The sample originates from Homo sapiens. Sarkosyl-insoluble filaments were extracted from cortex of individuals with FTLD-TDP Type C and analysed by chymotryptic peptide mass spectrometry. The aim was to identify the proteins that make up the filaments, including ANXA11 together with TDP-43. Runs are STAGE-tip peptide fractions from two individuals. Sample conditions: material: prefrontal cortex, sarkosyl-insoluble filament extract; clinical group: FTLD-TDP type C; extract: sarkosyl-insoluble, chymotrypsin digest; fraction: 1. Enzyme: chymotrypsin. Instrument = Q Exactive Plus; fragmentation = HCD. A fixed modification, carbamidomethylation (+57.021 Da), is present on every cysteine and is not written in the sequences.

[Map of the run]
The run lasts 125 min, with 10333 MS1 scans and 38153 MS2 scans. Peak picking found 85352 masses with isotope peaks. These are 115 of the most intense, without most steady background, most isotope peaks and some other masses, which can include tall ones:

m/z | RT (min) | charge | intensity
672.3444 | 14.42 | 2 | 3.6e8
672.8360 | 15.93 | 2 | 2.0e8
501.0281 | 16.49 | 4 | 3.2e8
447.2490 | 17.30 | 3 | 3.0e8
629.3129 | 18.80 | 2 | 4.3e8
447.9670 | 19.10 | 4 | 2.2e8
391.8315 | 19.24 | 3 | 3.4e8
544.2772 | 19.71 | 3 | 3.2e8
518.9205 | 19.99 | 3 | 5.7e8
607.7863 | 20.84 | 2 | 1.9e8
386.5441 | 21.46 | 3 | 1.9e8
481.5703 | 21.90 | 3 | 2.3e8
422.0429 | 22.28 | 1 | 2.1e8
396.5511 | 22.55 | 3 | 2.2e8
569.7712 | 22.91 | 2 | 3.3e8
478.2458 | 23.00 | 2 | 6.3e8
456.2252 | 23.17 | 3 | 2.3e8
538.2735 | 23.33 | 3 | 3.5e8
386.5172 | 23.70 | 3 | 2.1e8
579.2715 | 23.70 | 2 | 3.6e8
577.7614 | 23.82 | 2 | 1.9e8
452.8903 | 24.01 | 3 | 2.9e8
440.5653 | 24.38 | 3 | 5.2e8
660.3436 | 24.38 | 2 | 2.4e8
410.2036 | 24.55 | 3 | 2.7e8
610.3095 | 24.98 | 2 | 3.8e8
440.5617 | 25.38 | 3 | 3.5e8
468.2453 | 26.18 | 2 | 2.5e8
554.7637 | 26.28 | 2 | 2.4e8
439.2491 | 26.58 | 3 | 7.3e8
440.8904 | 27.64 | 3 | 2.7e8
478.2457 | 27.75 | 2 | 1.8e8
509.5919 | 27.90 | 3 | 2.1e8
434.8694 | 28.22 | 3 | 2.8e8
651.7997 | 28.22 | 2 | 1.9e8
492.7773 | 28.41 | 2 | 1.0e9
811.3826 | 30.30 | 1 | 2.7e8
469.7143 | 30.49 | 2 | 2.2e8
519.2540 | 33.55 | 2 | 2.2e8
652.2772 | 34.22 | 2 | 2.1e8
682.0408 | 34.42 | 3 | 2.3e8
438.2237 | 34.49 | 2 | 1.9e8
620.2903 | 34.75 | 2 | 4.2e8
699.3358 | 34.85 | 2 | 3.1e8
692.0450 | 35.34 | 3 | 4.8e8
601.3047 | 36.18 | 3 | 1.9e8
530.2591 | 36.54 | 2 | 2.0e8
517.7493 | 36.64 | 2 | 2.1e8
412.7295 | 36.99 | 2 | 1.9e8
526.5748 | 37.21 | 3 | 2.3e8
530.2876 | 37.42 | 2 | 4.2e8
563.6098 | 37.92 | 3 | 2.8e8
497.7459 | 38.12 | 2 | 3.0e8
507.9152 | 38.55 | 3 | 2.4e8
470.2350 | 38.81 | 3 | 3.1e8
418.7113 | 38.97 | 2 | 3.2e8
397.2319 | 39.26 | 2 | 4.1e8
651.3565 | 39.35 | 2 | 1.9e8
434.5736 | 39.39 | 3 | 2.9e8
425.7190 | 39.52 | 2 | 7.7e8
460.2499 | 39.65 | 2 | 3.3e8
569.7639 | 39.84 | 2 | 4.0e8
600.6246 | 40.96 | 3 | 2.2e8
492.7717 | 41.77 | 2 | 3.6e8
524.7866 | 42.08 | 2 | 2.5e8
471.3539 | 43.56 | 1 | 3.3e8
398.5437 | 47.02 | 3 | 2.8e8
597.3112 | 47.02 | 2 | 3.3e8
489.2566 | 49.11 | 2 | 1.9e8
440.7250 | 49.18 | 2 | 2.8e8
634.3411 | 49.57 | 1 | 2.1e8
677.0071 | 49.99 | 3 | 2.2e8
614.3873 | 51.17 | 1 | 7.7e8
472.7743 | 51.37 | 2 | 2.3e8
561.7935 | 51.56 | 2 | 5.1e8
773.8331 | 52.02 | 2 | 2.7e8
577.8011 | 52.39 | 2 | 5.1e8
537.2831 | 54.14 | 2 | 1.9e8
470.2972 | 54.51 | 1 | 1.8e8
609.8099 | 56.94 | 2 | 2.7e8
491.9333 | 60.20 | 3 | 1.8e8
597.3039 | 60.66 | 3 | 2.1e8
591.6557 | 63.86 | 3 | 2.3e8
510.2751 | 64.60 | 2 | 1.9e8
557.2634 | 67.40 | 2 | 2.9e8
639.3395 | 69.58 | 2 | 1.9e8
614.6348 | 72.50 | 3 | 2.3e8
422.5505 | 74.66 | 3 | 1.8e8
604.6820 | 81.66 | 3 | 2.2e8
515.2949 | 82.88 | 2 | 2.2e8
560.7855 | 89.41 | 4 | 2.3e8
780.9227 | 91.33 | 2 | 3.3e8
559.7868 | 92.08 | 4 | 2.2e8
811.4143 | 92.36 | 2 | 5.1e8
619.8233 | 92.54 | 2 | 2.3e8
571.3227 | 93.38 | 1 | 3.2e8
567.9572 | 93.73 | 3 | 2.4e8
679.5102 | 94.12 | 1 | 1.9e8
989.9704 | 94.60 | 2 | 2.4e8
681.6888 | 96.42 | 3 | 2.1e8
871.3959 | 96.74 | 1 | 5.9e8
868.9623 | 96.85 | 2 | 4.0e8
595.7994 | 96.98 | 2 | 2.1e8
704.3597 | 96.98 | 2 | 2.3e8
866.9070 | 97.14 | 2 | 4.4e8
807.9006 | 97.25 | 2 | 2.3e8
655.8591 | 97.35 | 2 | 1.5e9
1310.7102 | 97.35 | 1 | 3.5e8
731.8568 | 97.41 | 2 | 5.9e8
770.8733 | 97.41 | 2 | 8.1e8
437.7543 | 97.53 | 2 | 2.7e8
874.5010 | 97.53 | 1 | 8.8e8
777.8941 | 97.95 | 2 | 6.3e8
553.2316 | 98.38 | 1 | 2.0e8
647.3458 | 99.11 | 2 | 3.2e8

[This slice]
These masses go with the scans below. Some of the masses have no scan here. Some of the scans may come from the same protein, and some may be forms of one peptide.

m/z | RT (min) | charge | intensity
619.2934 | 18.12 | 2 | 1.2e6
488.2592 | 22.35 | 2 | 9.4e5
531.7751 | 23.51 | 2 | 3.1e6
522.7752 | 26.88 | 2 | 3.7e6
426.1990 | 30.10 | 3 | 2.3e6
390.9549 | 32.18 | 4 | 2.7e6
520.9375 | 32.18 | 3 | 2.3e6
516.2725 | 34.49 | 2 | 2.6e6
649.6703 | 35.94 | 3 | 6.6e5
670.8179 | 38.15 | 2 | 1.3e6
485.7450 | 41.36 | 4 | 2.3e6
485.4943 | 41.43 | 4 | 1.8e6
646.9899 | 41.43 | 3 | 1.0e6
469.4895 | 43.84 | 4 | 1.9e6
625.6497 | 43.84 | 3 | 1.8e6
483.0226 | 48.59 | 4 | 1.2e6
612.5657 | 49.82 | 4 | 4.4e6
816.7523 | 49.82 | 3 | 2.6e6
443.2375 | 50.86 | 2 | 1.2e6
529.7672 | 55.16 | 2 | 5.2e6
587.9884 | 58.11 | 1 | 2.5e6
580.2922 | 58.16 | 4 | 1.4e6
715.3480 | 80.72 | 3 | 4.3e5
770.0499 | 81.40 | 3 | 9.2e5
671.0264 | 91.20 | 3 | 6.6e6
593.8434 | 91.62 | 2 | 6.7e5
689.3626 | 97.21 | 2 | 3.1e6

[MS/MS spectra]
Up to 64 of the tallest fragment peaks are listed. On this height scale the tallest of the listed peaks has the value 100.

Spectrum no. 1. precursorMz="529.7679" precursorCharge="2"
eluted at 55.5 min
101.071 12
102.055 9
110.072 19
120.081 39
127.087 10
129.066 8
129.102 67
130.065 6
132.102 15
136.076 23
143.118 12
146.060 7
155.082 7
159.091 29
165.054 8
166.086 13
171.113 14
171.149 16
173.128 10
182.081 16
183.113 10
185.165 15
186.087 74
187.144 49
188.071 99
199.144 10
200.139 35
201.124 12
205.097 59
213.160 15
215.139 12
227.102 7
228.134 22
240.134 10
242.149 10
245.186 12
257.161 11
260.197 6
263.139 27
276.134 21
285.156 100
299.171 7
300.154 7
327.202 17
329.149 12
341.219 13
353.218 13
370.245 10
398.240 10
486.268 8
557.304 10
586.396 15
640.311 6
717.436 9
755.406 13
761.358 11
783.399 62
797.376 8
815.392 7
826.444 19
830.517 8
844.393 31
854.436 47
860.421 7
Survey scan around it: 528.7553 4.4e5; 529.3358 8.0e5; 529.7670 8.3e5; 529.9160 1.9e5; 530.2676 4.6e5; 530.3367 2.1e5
Sequence: TLDRAPEAW - 0.99
Explained peaks: b(7) 783.399, y(1) 205.097, a(2) 187.144, b(8) 854.436, y(7) 844.393, imm W 159.091, y(2) 276.134, a(8) 826.444, a(7) 755.406, b(2) 215.139, b(5) 557.304, imm E 102.055, b(4) 486.268

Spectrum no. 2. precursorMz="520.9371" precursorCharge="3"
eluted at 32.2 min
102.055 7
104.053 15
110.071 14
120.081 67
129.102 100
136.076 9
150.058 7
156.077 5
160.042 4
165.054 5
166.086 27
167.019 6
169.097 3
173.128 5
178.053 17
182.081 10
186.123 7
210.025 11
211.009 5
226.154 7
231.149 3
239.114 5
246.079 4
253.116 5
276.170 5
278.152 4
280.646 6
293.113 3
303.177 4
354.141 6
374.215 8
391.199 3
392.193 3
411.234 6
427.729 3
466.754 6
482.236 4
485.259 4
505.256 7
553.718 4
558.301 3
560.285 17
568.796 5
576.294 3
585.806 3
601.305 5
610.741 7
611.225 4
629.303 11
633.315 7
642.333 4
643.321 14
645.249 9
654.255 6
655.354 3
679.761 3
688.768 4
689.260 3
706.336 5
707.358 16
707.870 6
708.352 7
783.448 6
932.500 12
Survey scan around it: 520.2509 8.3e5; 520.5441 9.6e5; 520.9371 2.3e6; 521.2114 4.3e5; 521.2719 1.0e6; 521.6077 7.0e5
Sequence: FKDTHPKFPAGGKM - 0.99
Explained peaks: imm F 120.081, y(6) 560.285, y(7) 707.358, imm M 104.053, y(12)^2 643.321, imm H 110.071, y(9) 932.500, b(5) 629.303, b(6)-H2O 708.352, y(1) 150.058, int DTH 354.141, y(6)^2 280.646, y(9)^2 466.754, int PAGGK 411.234, a(5) 601.305, b(2) 276.170, b(12)^2 642.333, int KDTH 482.236, y(2) 278.152, b(3) 391.199, y(4) 392.193, y(11)^2 585.806, b(7)^2 427.729

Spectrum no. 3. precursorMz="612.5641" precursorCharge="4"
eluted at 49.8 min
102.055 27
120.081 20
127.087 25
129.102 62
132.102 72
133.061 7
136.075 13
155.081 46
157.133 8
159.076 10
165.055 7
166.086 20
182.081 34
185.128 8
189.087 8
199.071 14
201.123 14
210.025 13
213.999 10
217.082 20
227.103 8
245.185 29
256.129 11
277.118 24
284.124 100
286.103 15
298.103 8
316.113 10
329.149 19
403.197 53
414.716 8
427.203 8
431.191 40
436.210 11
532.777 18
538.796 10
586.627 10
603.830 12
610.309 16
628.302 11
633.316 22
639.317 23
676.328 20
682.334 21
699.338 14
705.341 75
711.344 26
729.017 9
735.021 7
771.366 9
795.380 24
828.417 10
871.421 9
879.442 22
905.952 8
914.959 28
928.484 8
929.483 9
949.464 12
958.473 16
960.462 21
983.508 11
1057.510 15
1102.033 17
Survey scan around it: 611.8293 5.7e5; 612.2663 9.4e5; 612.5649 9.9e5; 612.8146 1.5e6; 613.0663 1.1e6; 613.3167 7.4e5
Sequence: KAGQENISVSKRDTAGDASESALL - 0.90
Explained peaks: y(1) 132.102, y(2) 245.185, b(18)^2 914.959, imm E 102.055, b(21)^3 711.344, b(19)^3 639.317, b(17)^2 879.442, b(20)^3 682.334, b(3)-H2O^2 120.081, b(22)^2 1102.033, b(18)^3 610.309, b(19)^2 958.473, b(21)-H2O^2 1057.510, b(19)-H2O^2 949.464, b(6) 628.302, b(17)^3 586.627, b(8) 828.417, b(8)^2 414.716, b(18)-H2O^2 905.952, b(22)^3 735.021

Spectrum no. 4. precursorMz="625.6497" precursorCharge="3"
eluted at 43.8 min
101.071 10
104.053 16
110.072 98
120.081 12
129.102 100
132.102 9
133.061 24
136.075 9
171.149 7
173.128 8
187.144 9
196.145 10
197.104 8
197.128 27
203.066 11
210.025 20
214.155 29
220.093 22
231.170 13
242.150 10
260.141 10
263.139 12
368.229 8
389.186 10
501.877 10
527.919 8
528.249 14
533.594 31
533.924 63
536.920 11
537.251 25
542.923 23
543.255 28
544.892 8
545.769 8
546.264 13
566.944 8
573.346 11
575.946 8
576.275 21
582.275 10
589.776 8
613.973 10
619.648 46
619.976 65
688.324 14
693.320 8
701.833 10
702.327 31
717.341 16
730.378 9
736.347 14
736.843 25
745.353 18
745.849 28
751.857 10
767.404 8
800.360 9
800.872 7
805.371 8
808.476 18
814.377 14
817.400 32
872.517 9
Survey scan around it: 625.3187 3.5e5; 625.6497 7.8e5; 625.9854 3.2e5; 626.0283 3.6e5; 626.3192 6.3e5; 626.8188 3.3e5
Sequence: QLSIHEREDSPQSHVL - 0.90
Explained peaks: imm H 110.072, precursor-NH3^3 619.976, precursor-H2O^3 619.648, y(14)^2 817.400, b(12)-NH3^2 702.327, a(2) 214.155, b(13)-NH3^2 745.849, b(13)-H2O^2 745.353, y(12)^2 717.341, b(14)-NH3^2 814.377, y(2) 231.170, b(9)-NH3^2 546.264, b(2) 242.150, a(1) 101.071, b(12)-H2O^2 701.833, y(1) 132.102, y(3) 368.229, b(9)-H2O^2 545.769, b(10)-NH3^2 589.776, y(7) 767.404

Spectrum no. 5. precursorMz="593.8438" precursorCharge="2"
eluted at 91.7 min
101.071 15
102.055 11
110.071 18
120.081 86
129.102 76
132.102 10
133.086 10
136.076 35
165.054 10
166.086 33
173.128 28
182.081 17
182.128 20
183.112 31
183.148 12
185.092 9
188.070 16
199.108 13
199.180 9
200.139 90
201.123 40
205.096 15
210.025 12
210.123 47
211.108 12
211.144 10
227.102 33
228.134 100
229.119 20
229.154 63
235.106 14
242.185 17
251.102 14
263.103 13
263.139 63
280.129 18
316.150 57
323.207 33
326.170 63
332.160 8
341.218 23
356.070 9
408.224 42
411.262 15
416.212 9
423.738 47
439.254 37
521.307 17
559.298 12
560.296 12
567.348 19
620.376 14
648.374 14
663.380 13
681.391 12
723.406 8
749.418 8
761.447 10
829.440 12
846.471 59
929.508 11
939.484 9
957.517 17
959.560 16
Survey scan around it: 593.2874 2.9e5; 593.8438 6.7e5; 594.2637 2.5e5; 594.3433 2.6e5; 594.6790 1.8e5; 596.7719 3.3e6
Sequence: QVIPEVIKNF - 0.99
Explained peaks: b(2) 228.134, a(2) 200.139, imm F 120.081, int PEV 326.170, y(7) 846.471, b(2)-H2O 210.123, y(7)^2 423.738, y(3) 408.224, int EV-CO 201.123, int VIPE 439.254, b(3)-H2O 323.207, y(1) 166.086, int PE 227.102, b(3) 341.218, int EV 229.119, int PEVIK 567.348, y(2) 280.129, int IK 242.185, y(4) 521.307, y(8) 959.560, a(1) 101.071, y(5) 620.376, b(6)-H2O 648.374, int PE-CO 199.108, y(2)-NH3 263.103, int PEVIKN 681.391, int IP-CO 183.148, b(2)-NH3 211.108, y(7)-NH3 829.440, imm E 102.055, b(7)-H2O 761.447, int IP 211.144, y(6) 749.418

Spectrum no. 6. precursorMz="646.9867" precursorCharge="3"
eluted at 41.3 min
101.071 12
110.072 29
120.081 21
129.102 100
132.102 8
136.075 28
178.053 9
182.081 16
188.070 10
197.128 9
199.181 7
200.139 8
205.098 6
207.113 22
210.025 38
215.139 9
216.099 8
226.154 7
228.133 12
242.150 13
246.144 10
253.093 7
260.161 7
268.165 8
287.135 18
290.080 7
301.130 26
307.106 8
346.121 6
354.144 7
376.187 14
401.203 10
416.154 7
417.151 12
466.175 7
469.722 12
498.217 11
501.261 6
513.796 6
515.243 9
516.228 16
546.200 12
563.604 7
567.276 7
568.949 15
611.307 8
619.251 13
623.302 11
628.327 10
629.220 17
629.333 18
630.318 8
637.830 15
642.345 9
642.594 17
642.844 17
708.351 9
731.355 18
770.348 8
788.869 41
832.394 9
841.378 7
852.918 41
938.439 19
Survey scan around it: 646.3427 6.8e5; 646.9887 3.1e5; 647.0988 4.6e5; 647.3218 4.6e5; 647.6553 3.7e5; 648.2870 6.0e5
Relative to scan 2, this peptide measures about 378.15 Da heavier. Shifted by that mass, divided by the ion's charge: that scan's y(4) to 770.348 (y(7) here), y(6) to 938.439 (y(9) here), y(6)^2 to 469.722 (y(9)^2 here), y(12)^2 to 832.394 (y(15)^2 here).
Sequence: FKDTHPKFPAGGKMSQY - 0.90
Explained peaks: imm H 110.072, imm Y 136.075, imm F 120.081, y(9) 938.439, y(1) 182.081, y(9)^2 469.722, imm Q 101.071, y(15)^2 832.394, b(6)-H2O 708.351, y(7) 770.348, y(8) 841.378, b(8)^2 501.261

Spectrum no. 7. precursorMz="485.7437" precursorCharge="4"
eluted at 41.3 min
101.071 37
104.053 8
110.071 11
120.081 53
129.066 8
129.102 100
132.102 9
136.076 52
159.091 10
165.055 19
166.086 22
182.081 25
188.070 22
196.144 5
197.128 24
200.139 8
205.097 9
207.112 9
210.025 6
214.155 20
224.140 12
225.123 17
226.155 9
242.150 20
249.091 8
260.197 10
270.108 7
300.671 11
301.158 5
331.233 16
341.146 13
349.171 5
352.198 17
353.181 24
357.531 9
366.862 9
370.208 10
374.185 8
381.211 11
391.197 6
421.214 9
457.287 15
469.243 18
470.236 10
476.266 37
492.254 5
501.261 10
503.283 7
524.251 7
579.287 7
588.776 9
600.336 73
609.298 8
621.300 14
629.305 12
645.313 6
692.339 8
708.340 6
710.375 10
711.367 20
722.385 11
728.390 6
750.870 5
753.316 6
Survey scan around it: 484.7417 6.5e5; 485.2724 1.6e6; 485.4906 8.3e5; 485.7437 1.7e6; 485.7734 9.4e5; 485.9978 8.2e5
Sequence: FKDTHPKFPAGGKMSQY at M+1 - 0.90
Explained peaks: imm F 120.081, imm Y 136.076, imm Q 101.071, y(1) 182.081, b(5) 629.305, imm H 110.071, b(8)^2 501.261, b(9)^3 366.862, imm M 104.053, int GGKM 374.185, y(7)-NH3 753.316, b(3) 391.197, b(6)-H2O 708.340

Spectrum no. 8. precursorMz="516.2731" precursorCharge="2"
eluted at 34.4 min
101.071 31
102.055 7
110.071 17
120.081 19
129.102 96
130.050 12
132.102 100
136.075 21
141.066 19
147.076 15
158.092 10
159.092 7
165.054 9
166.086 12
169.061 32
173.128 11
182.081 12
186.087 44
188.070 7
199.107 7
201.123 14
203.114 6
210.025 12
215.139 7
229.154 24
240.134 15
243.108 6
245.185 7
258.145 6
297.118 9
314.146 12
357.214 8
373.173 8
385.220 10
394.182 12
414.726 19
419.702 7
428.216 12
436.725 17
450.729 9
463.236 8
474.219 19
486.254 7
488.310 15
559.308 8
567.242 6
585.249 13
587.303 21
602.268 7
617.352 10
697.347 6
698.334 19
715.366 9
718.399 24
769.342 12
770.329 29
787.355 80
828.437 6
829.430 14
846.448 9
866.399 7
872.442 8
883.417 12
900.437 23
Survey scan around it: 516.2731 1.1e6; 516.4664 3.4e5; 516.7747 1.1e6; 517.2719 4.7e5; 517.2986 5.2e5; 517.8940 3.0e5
Sequence: ANQTEKDIL - 0.98
Explained peaks: y(1) 132.102, b(7) 787.355, b(2) 186.087, b(2)-NH3 169.061, imm Q 101.071, b(7)-NH3 770.329, y(6) 718.399, b(8) 900.437, y(7)-H2O^2 414.726, int TEKD 474.219, int EK-H2O 240.134, y(4) 488.310, y(7)-NH3 829.430, b(7)-H2O 769.342, b(8)-NH3 883.417, b(7)^2 394.182, b(3) 314.146, y(5) 617.352, a(2) 158.092, b(3)-NH3 297.118, y(7) 846.448, b(8)^2 450.729, int KDI 357.214, int EKD 373.173, a(8) 872.442, imm E 102.055, int EKDI 486.254, y(2) 245.185, int NQ 243.108, int EK 258.145, y(7)-H2O 828.437

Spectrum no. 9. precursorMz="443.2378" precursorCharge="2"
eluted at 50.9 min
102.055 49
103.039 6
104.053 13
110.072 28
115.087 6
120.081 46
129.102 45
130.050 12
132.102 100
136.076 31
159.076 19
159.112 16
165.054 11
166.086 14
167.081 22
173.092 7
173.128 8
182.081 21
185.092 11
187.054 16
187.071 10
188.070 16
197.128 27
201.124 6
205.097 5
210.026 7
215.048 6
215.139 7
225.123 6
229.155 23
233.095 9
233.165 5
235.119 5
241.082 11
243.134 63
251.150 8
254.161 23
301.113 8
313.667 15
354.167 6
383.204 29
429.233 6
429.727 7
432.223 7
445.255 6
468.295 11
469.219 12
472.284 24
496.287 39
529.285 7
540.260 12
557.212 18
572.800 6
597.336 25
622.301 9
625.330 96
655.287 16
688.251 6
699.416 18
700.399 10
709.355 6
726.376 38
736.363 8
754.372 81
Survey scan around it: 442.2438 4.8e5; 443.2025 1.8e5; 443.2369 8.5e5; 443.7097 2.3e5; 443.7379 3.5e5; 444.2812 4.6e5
Sequence: RPELEEL - 0.70; else RPELEEI - 0.15
The I/L forms fit the peaks equally well.
Explained peaks (best match): y(1) 132.102, b(5) 625.330, b(6) 754.372, y(2)-H2O 243.134, imm E 102.055, b(4) 496.287, a(6) 726.376, b(3) 383.204, a(5) 597.336, b(2) 254.161, a(4) 468.295, b(6)-H2O 736.363

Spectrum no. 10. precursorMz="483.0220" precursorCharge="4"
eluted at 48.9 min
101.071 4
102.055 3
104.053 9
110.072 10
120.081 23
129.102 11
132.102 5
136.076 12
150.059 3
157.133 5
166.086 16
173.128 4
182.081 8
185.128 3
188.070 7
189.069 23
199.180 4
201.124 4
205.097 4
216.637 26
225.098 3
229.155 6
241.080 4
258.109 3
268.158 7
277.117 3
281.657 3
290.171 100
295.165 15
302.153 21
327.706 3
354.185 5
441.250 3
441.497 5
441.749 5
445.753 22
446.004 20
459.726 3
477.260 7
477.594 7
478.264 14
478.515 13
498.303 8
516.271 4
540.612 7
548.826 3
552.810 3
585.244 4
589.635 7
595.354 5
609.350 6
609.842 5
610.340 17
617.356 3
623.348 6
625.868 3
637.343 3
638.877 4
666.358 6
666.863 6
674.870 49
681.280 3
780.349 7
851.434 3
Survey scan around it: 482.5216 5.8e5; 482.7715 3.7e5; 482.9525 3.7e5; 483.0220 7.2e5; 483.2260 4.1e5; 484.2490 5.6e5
Sequence: RLIDREIISHDTRRF at M+2 - 0.99
Explained peaks: y(4)^2 290.171, b(11)^2 674.870, imm F 120.081, y(1) 166.086, precursor-NH3^4 478.264, precursor-NH3^4+i 478.515, imm H 110.072, b(4) 498.303, y(11)^3+i 477.594, y(11)^3 477.260, b(11)-NH3^2+i 666.863, b(11)-NH3^2 666.358, int IS 201.124, int IS-CO 173.128, y(8)^2 516.271, imm E 102.055, b(9)^2 548.826, int SH 225.098, b(10)^2 617.356, b(5)^2 327.706, y(7)^2 459.726, y(4)-NH3^2 281.657

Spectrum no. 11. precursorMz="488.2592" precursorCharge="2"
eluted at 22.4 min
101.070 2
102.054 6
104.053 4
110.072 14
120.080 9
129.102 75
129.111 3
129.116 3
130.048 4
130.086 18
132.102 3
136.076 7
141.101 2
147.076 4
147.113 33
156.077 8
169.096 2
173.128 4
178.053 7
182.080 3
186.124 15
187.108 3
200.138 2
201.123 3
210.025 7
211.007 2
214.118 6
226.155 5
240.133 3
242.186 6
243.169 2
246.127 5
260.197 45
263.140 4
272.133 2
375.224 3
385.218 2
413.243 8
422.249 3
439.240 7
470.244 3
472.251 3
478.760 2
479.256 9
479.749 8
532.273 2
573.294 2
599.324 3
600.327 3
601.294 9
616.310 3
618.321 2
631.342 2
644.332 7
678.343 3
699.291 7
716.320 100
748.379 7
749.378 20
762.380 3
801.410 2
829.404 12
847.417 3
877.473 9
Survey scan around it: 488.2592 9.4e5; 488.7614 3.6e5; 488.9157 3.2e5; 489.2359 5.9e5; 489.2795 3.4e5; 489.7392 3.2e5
Sequence: RDISEDLK - 0.99
Explained peaks: b(6) 716.320, y(1)-H2O 129.102, y(2) 260.197, y(1) 147.113, y(1)-NH3 130.086, b(7) 829.404, precursor-H2O^2 479.256, b(5) 601.294, precursor-NH3^2 479.749, b(6)-NH3 699.291, y(2)-H2O 242.186, imm E 102.054, int IS-CO 173.128, int IS 201.123, y(3) 375.224, a(1) 129.116, b(4) 472.251, b(2) 272.133, a(7) 801.410, a(5) 573.294, y(2)-NH3 243.169, b(3) 385.218

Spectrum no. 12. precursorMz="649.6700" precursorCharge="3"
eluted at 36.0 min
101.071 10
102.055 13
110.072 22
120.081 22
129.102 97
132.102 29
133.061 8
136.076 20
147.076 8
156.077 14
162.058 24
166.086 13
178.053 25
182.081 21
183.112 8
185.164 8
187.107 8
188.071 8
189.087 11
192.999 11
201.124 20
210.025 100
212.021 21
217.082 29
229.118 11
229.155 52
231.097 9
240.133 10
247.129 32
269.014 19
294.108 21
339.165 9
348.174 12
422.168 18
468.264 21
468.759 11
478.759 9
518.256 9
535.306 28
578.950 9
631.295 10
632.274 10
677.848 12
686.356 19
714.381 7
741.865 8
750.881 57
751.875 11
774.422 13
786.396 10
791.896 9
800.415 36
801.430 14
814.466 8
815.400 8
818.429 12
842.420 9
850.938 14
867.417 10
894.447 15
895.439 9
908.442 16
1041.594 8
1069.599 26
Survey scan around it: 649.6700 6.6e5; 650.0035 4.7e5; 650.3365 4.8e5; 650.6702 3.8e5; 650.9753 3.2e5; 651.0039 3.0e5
Sequence: KKEKATQPETTEEVTDL - 0.90
Explained peaks: b(2)^2 129.102, b(13)^2 750.881, b(14)^2 800.415, y(2) 247.129, y(1) 132.102, b(12)^2 686.356, b(16)^2 908.442, b(15)^2 850.938, imm E 102.055, y(3) 348.174, b(12)-NH3^2 677.848, y(2)-H2O 229.118, imm Q 101.071, b(15)-NH3^2 842.420, b(14)-NH3^2 791.896, b(7) 814.466, b(13)-H2O^2 741.865

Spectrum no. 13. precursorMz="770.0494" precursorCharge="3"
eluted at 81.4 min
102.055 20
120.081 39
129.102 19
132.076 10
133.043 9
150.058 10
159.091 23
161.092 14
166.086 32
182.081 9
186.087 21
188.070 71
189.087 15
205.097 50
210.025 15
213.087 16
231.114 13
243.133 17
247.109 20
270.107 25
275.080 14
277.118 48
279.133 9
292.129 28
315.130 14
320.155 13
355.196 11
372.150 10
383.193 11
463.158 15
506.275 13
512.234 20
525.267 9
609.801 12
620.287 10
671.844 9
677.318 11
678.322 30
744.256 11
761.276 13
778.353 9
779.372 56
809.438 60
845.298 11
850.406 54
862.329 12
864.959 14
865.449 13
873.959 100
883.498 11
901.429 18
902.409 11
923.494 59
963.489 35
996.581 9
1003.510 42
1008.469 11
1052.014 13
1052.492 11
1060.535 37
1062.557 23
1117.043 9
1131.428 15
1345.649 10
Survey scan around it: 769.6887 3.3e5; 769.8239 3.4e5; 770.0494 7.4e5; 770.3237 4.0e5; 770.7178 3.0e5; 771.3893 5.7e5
Sequence: STNCVEGTARGIVIATGDRTVM - 0.99
Explained peaks: y(17)^2 873.959, y(16)^2 809.438, y(18)^2 923.494, y(7) 779.372, y(8) 850.406, y(19)^2 1003.510, y(20)^2 1060.535, y(9) 963.489, y(6) 678.322, y(10) 1062.557, imm E 102.055, b(2) 189.087, b(4) 463.158, a(2) 161.092, int NC 275.080, y(17)-H2O^2 864.959, y(17)-NH3^2 865.449, y(4) 506.275, y(2)-H2O 231.114, y(20)-NH3^2 1052.014, y(1) 150.058, b(13) 1345.649, imm C(cam) 133.043

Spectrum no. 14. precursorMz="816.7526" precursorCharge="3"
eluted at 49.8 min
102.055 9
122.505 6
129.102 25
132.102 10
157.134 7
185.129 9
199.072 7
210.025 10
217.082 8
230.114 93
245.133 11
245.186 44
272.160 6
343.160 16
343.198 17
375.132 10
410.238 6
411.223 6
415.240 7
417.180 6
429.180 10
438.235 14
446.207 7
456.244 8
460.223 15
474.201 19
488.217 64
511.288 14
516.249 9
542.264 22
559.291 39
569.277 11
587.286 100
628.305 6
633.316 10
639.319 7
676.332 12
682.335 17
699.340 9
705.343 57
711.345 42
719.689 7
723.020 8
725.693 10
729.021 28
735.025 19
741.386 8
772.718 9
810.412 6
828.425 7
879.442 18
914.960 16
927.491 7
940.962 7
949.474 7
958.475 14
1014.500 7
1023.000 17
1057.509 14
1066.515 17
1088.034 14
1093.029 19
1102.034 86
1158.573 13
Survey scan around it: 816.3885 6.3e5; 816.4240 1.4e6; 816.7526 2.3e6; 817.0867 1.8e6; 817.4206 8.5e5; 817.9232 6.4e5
Sequence: KAGQENISVSKRDTAGDASESALL at M+1 - 0.90
Explained peaks: int TAG 230.114, b(22)^2 1102.034, y(2) 245.186, b(22)-H2O^2 1093.029, b(17)^2 879.442, b(21)^2 1066.515, b(20)^2 1023.000, b(18)^2 914.960, b(19)^2 958.475, b(21)-H2O^2 1057.509, b(23)^2 1158.573, y(1) 132.102, imm E 102.055, b(7) 741.386, b(19)-H2O^2 949.474, b(8) 828.425, b(9) 927.491, b(6) 628.305, y(16)^2 810.412, int SAL 272.160

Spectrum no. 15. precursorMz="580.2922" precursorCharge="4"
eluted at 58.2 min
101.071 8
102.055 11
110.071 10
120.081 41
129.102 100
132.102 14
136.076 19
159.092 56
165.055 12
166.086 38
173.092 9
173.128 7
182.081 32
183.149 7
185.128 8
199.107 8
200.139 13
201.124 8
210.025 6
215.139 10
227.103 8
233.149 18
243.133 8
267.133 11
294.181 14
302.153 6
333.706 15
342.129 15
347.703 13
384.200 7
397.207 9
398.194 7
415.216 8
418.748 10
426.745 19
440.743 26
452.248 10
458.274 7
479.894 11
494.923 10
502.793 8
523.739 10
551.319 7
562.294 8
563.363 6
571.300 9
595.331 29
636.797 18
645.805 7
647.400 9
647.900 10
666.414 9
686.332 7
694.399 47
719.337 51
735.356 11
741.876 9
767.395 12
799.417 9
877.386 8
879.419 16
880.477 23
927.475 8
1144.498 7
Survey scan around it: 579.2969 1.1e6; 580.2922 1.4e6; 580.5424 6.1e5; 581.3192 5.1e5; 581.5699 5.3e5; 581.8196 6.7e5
Sequence: no reliable match

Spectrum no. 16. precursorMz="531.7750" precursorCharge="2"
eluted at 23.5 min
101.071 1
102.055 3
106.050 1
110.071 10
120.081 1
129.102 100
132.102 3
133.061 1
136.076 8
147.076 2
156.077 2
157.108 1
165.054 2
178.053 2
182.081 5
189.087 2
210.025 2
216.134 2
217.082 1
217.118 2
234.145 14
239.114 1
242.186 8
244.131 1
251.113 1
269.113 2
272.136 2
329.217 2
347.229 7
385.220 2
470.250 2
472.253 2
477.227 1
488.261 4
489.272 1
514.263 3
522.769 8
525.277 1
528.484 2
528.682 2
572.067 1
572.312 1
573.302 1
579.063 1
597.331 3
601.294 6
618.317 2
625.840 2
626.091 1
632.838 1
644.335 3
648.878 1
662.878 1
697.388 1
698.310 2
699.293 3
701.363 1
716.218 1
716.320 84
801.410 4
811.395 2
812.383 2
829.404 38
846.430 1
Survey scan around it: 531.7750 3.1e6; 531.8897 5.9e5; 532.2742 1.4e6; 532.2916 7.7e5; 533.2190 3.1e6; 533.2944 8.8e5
Against scan 11, this peptide measures about 87.03 Da heavier. Recurring here: that scan's b(2), b(3), b(4), b(5), b(6) and b(7). Moved by the same mass: scan 11's y(1) to 234.145 (y(2) here), y(2) to 347.229 (y(3) here).
Sequence: RDISEDLKS - 0.99
Explained peaks: b(6) 716.320, b(7) 829.404, y(2) 234.145, precursor-H2O^2 522.769, int LK 242.186, y(3) 347.229, b(5) 601.294, a(7) 801.410, b(6)-NH3 699.293, imm E 102.055, y(2)-NH3 217.118, int SE-CO 189.087, b(7)-H2O 811.395, b(4) 472.253, y(2)-H2O 216.134, b(8)-H2O^2 470.250, y(3)-H2O 329.217, b(3) 385.220, b(7)-NH3 812.383, b(6)-H2O 698.310, b(2) 272.136, int SE 217.082, a(5) 573.302, y(1) 106.050

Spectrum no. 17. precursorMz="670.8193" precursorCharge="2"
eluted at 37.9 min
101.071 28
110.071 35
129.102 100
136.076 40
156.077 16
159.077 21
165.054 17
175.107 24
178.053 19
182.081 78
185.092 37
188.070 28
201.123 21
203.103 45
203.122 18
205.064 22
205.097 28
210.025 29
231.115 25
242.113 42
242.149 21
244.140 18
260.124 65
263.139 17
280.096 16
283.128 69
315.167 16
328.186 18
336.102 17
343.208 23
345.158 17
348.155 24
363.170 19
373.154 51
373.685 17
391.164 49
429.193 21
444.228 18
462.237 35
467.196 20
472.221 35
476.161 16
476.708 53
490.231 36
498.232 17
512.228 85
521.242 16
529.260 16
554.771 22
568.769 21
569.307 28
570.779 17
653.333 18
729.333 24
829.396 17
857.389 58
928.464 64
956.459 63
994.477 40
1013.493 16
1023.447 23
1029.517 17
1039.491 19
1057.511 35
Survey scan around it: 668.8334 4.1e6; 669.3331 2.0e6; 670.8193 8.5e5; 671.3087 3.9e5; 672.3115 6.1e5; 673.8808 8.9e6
Sequence: SRVPECQVTTY at M+1 - 0.99
Explained peaks: y(1) 182.081, y(2) 283.128, a(8) 928.464, b(8) 956.459, b(7) 857.389, imm Y 136.076, b(9) 1057.511, b(5) 569.307, imm Q 101.071, b(6) 729.333, b(3) 343.208, b(7)^2 429.193, b(9)-H2O 1039.491, b(2) 244.140, a(9) 1029.517, a(7) 829.396, b(10)-H2O^2 570.779, b(9)^2 529.260

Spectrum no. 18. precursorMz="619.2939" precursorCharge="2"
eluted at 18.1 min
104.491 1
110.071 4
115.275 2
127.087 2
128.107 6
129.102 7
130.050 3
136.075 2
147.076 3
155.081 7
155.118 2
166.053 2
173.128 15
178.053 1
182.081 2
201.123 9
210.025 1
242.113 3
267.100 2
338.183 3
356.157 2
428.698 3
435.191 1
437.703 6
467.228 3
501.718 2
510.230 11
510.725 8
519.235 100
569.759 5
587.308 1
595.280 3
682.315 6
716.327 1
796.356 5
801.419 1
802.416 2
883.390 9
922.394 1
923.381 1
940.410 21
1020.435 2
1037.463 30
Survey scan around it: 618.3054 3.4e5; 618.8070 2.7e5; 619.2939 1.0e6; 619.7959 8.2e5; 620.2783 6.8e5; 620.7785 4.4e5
Sequence: VTPGSNSQERY - 0.99
Explained peaks: y(9)^2 519.235, y(9) 1037.463, y(8) 940.410, a(2) 173.128, y(9)-H2O^2 510.230, b(2) 201.123, y(7) 883.390, y(9)-NH3^2 510.725, int PG 155.081, y(5) 682.315, y(10)^2 569.759, y(6) 796.356, y(2) 338.183, y(4) 595.280, int PGS 242.113, y(3) 467.228, y(1) 182.081, int PG-CO 127.087, y(9)-NH3 1020.435, imm Y 136.075, int PGSN 356.157, y(8)-NH3 923.381, y(8)-H2O 922.394

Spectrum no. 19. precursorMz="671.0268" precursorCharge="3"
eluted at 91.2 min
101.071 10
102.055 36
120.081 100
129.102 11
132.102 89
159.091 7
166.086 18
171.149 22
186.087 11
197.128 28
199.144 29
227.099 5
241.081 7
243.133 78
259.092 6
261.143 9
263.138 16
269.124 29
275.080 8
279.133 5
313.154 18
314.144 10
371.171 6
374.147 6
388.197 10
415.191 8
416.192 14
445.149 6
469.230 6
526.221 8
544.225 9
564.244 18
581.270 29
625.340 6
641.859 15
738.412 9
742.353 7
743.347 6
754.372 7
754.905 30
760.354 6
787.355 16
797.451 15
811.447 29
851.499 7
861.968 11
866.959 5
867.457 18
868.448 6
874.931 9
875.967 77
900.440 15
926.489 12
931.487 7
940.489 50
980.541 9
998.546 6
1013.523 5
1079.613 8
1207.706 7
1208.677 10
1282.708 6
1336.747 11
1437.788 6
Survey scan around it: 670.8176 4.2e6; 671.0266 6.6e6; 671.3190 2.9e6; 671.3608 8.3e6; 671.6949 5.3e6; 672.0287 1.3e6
Relative to scan 8, the neutral mass is about 979.53 Da heavier. Recurring here: that scan's b(2), b(3), b(7), b(8) and y(1). Moved by the same mass, divided by the ion's charge: that scan's b(8)^2 to 940.489 (b(16)^2 here).
Sequence: ANQTEKDILLRPELEEL - 0.99
Explained peaks: y(1) 132.102, y(2)-H2O 243.133, b(15)^2 875.967, b(16)^2 940.489, imm E 102.055, b(13)^2 754.905, b(14)^2 811.447, y(7)-H2O 867.457, b(7) 787.355, b(11)^2 641.859, b(8) 900.440, b(2) 186.087, imm Q 101.071, b(3) 314.144, y(2) 261.143, y(8)-H2O 980.541, b(5)-H2O 526.221, b(4) 415.191, b(16)-H2O^2 931.487, int EE-H2O 241.081, int EE 259.092, int PELE 469.230, b(11) 1282.708, y(8) 998.546, b(15)-H2O^2 866.959, b(9) 1013.523

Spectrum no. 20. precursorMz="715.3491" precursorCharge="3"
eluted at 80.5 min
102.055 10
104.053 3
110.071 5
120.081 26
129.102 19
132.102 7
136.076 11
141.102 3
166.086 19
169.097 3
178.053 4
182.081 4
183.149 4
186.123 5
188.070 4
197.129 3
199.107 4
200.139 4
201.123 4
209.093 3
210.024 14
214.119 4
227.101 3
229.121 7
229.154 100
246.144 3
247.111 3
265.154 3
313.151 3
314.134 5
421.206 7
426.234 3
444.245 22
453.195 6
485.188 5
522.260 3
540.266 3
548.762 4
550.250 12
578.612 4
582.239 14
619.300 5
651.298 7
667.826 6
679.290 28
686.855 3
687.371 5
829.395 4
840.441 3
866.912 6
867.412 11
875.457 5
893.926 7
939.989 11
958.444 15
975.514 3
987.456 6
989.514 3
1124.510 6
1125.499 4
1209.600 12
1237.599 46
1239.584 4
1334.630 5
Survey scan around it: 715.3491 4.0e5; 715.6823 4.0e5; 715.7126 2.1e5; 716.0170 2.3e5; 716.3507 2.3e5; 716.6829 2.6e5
Sequence: VNEEMIRDHLPPPEEEPL - 0.99
Explained peaks: y(2) 229.154, b(10) 1237.599, int PPPEEE 679.290, b(16)^2 958.444, int PPEEE 582.239, a(10) 1209.600, int PPPEE 550.250, imm E 102.055, y(1) 132.102, b(15)^2 893.926, int PPPE 421.206, b(11)^2 667.826, int PPEE 453.195, b(8) 987.456, b(9) 1124.510, imm H 110.071, b(10)^2 619.300, int PEEE 485.188, b(11) 1334.630, a(2) 186.123, b(14)^2 829.395, b(2) 214.119, imm M 104.053

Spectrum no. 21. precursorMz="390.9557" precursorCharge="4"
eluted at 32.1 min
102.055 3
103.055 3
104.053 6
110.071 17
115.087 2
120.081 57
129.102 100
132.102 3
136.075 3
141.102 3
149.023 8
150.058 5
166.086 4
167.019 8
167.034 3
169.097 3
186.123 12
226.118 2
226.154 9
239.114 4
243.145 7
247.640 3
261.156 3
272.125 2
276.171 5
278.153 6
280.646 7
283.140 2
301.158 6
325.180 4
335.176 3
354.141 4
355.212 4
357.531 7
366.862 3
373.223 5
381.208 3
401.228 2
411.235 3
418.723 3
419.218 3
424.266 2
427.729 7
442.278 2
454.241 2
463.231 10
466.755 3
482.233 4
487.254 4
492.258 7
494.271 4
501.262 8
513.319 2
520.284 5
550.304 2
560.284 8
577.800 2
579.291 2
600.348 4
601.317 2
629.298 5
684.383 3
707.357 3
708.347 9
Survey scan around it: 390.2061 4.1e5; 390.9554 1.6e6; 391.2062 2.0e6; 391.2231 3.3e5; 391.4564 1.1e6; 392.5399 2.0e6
Same neutral mass as scan 2, at another charge and at about the same time. Shared peaks include scan 2's b(5), b(7)^2, y(1), y(2), y(6), y(6)^2, y(7) and y(9)^2.
Sequence: FKDTHPKFPAGGKM - 0.99
Explained peaks: imm F 120.081, imm H 110.071, y(5) 463.231, b(6)-H2O 708.347, b(8)^2 501.262, y(6) 560.284, int GGK 243.145, b(8)-H2O^2 492.258, b(7)^2 427.729, y(6)^2 280.646, y(2) 278.153, imm M 104.053, b(2) 276.171, b(5) 629.298, y(1) 150.058, int PKF 373.223, int KDTH 482.233, int DTH 354.141, y(3) 335.176, b(9)^3 366.862, int PAGGK 411.235, y(7) 707.357, y(9)^2 466.755, b(7)-H2O^2 418.723, b(7)-NH3^2 419.218, int PAG 226.118, int PAGG 283.140

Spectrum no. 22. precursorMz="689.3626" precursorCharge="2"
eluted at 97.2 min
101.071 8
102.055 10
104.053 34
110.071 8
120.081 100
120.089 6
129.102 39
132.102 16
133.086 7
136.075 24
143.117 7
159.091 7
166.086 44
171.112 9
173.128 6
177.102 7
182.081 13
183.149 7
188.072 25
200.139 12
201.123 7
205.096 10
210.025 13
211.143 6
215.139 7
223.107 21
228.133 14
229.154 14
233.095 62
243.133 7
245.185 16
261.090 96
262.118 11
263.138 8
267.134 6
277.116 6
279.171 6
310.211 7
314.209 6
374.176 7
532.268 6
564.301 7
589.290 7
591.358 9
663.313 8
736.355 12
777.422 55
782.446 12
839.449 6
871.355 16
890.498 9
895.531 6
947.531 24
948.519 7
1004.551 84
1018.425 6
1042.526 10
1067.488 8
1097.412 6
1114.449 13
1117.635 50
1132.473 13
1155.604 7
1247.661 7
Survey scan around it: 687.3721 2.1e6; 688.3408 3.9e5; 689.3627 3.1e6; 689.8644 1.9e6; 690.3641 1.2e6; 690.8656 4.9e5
Sequence: MELGGLGERVLGF - 0.99
Explained peaks: imm F 120.081, b(2) 261.090, y(10) 1004.551, a(2) 233.095, y(7) 777.422, y(11) 1117.635, y(1) 166.086, imm M 104.053, y(9) 947.531, y(2) 223.107, int LGG 228.133, imm E 102.055, b(10) 1042.526, y(2)-H2O 205.096, int LG 171.112, y(8) 890.498, y(5) 591.358, int EL-CO 215.139, int EL 243.133, int LG-CO 143.117, b(11) 1155.604, b(3) 374.176

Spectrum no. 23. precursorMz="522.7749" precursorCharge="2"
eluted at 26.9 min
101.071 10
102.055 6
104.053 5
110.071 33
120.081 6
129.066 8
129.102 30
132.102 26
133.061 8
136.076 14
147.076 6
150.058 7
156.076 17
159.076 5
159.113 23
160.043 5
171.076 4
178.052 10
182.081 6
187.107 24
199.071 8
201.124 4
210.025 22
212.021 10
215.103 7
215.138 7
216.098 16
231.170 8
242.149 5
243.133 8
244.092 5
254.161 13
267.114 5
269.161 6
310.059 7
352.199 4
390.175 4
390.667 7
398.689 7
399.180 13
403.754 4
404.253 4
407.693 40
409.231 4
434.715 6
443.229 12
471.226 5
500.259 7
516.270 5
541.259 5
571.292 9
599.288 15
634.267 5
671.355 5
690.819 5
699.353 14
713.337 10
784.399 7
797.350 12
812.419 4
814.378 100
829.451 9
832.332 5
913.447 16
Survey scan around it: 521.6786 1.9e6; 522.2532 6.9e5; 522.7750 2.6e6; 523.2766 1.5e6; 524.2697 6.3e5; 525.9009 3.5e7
Sequence: TNQRAQDVL - 0.99
Explained peaks: b(7) 814.378, b(7)^2 407.693, y(1) 132.102, b(2) 216.098, b(8) 913.447, b(6) 699.353, b(7)-NH3^2 399.180, b(7)-NH3 797.350, imm Q 101.071, y(7) 829.451, b(5) 571.292, b(2)-NH3 199.071, y(2) 231.170, b(4) 500.259, b(7)-H2O^2 398.689, a(6) 671.355, y(7)-NH3 812.419

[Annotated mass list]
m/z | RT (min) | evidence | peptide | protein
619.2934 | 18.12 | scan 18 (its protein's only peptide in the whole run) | VTPGSNSQERY | PPP1R10 (rests on one peptide)
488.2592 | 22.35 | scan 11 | RDISEDLK | TMEM245
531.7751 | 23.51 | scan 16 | RDISEDLKS | TMEM245
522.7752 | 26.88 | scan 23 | TNQRAQDVL | ATP1A2
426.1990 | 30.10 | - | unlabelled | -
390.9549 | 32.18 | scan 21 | FKDTHPKFPAGGKM | CYB5R3
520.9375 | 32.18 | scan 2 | FKDTHPKFPAGGKM | CYB5R3
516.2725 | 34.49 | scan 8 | ANQTEKDIL | CYB5R3 (or a close relative)
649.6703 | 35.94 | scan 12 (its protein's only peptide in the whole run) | KKEKATQPETTEEVTDL | SHTN1 (rests on one peptide)
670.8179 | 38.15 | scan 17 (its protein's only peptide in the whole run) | SRVPECQVTTY at M+1 | EIF3L (rests on one peptide)
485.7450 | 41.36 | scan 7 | FKDTHPKFPAGGKMSQY at M+1 | CYB5R3
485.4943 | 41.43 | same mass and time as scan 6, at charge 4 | FKDTHPKFPAGGKMSQY | CYB5R3
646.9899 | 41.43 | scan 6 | FKDTHPKFPAGGKMSQY | CYB5R3
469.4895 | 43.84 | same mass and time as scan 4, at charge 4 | QLSIHEREDSPQSHVL | ATP1A2
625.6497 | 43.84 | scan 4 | QLSIHEREDSPQSHVL | ATP1A2
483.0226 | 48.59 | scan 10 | RLIDREIISHDTRRF at M+2 | CYB5R3
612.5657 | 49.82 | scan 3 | KAGQENISVSKRDTAGDASESALL | ATP1A2
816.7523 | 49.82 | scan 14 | KAGQENISVSKRDTAGDASESALL at M+1 | ATP1A2
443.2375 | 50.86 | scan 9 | RPELEEL (I or L uncertain) | CYB5R3 (or a close relative)
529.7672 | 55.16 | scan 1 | TLDRAPEAW | CYB5R3
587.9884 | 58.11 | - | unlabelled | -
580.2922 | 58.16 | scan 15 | unlabelled | -
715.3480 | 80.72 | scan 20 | VNEEMIRDHLPPPEEEPL | CYB5R3
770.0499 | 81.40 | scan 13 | STNCVEGTARGIVIATGDRTVM | ATP1A2
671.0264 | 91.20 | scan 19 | ANQTEKDILLRPELEEL | CYB5R3
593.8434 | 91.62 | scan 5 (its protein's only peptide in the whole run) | QVIPEVIKNF | EIF3L (rests on one peptide)
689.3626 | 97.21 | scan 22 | MELGGLGERVLGF | ATP1A2 (or a close relative)

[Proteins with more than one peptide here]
- Scans 1, 2, 6, 7, 8, 9, 10, 19, 20 and 21: 8 peptides of NADH-cytochrome b5 reductase 3 (CYB5R3, P00387). These scans cover residues 46-60, 114-130, 209-225, 238-246 and 253-270 of its 301 residues. 2 of the peptides could also come from a close relative.
- Scans 3, 4, 13, 14, 22 and 23: 5 peptides of Sodium/potassium-transporting ATPase subunit alpha-2 (ATP1A2, P50993). These scans cover residues 62-70, 244-265, 432-455, 487-502 and 540-552 of its 1020 residues. 1 of the peptides could also come from a close relative.
- Scans 5 and 17: 2 peptides of Eukaryotic translation initiation factor 3 subunit L (EIF3L, Q9Y262). These scans cover residues 46-55 and 306-316 of its 564 residues.
- Scans 11 and 16: 2 peptides of Transmembrane protein 245 (TMEM245, Q9H330). These scans cover residues 868-876 of its 879 residues.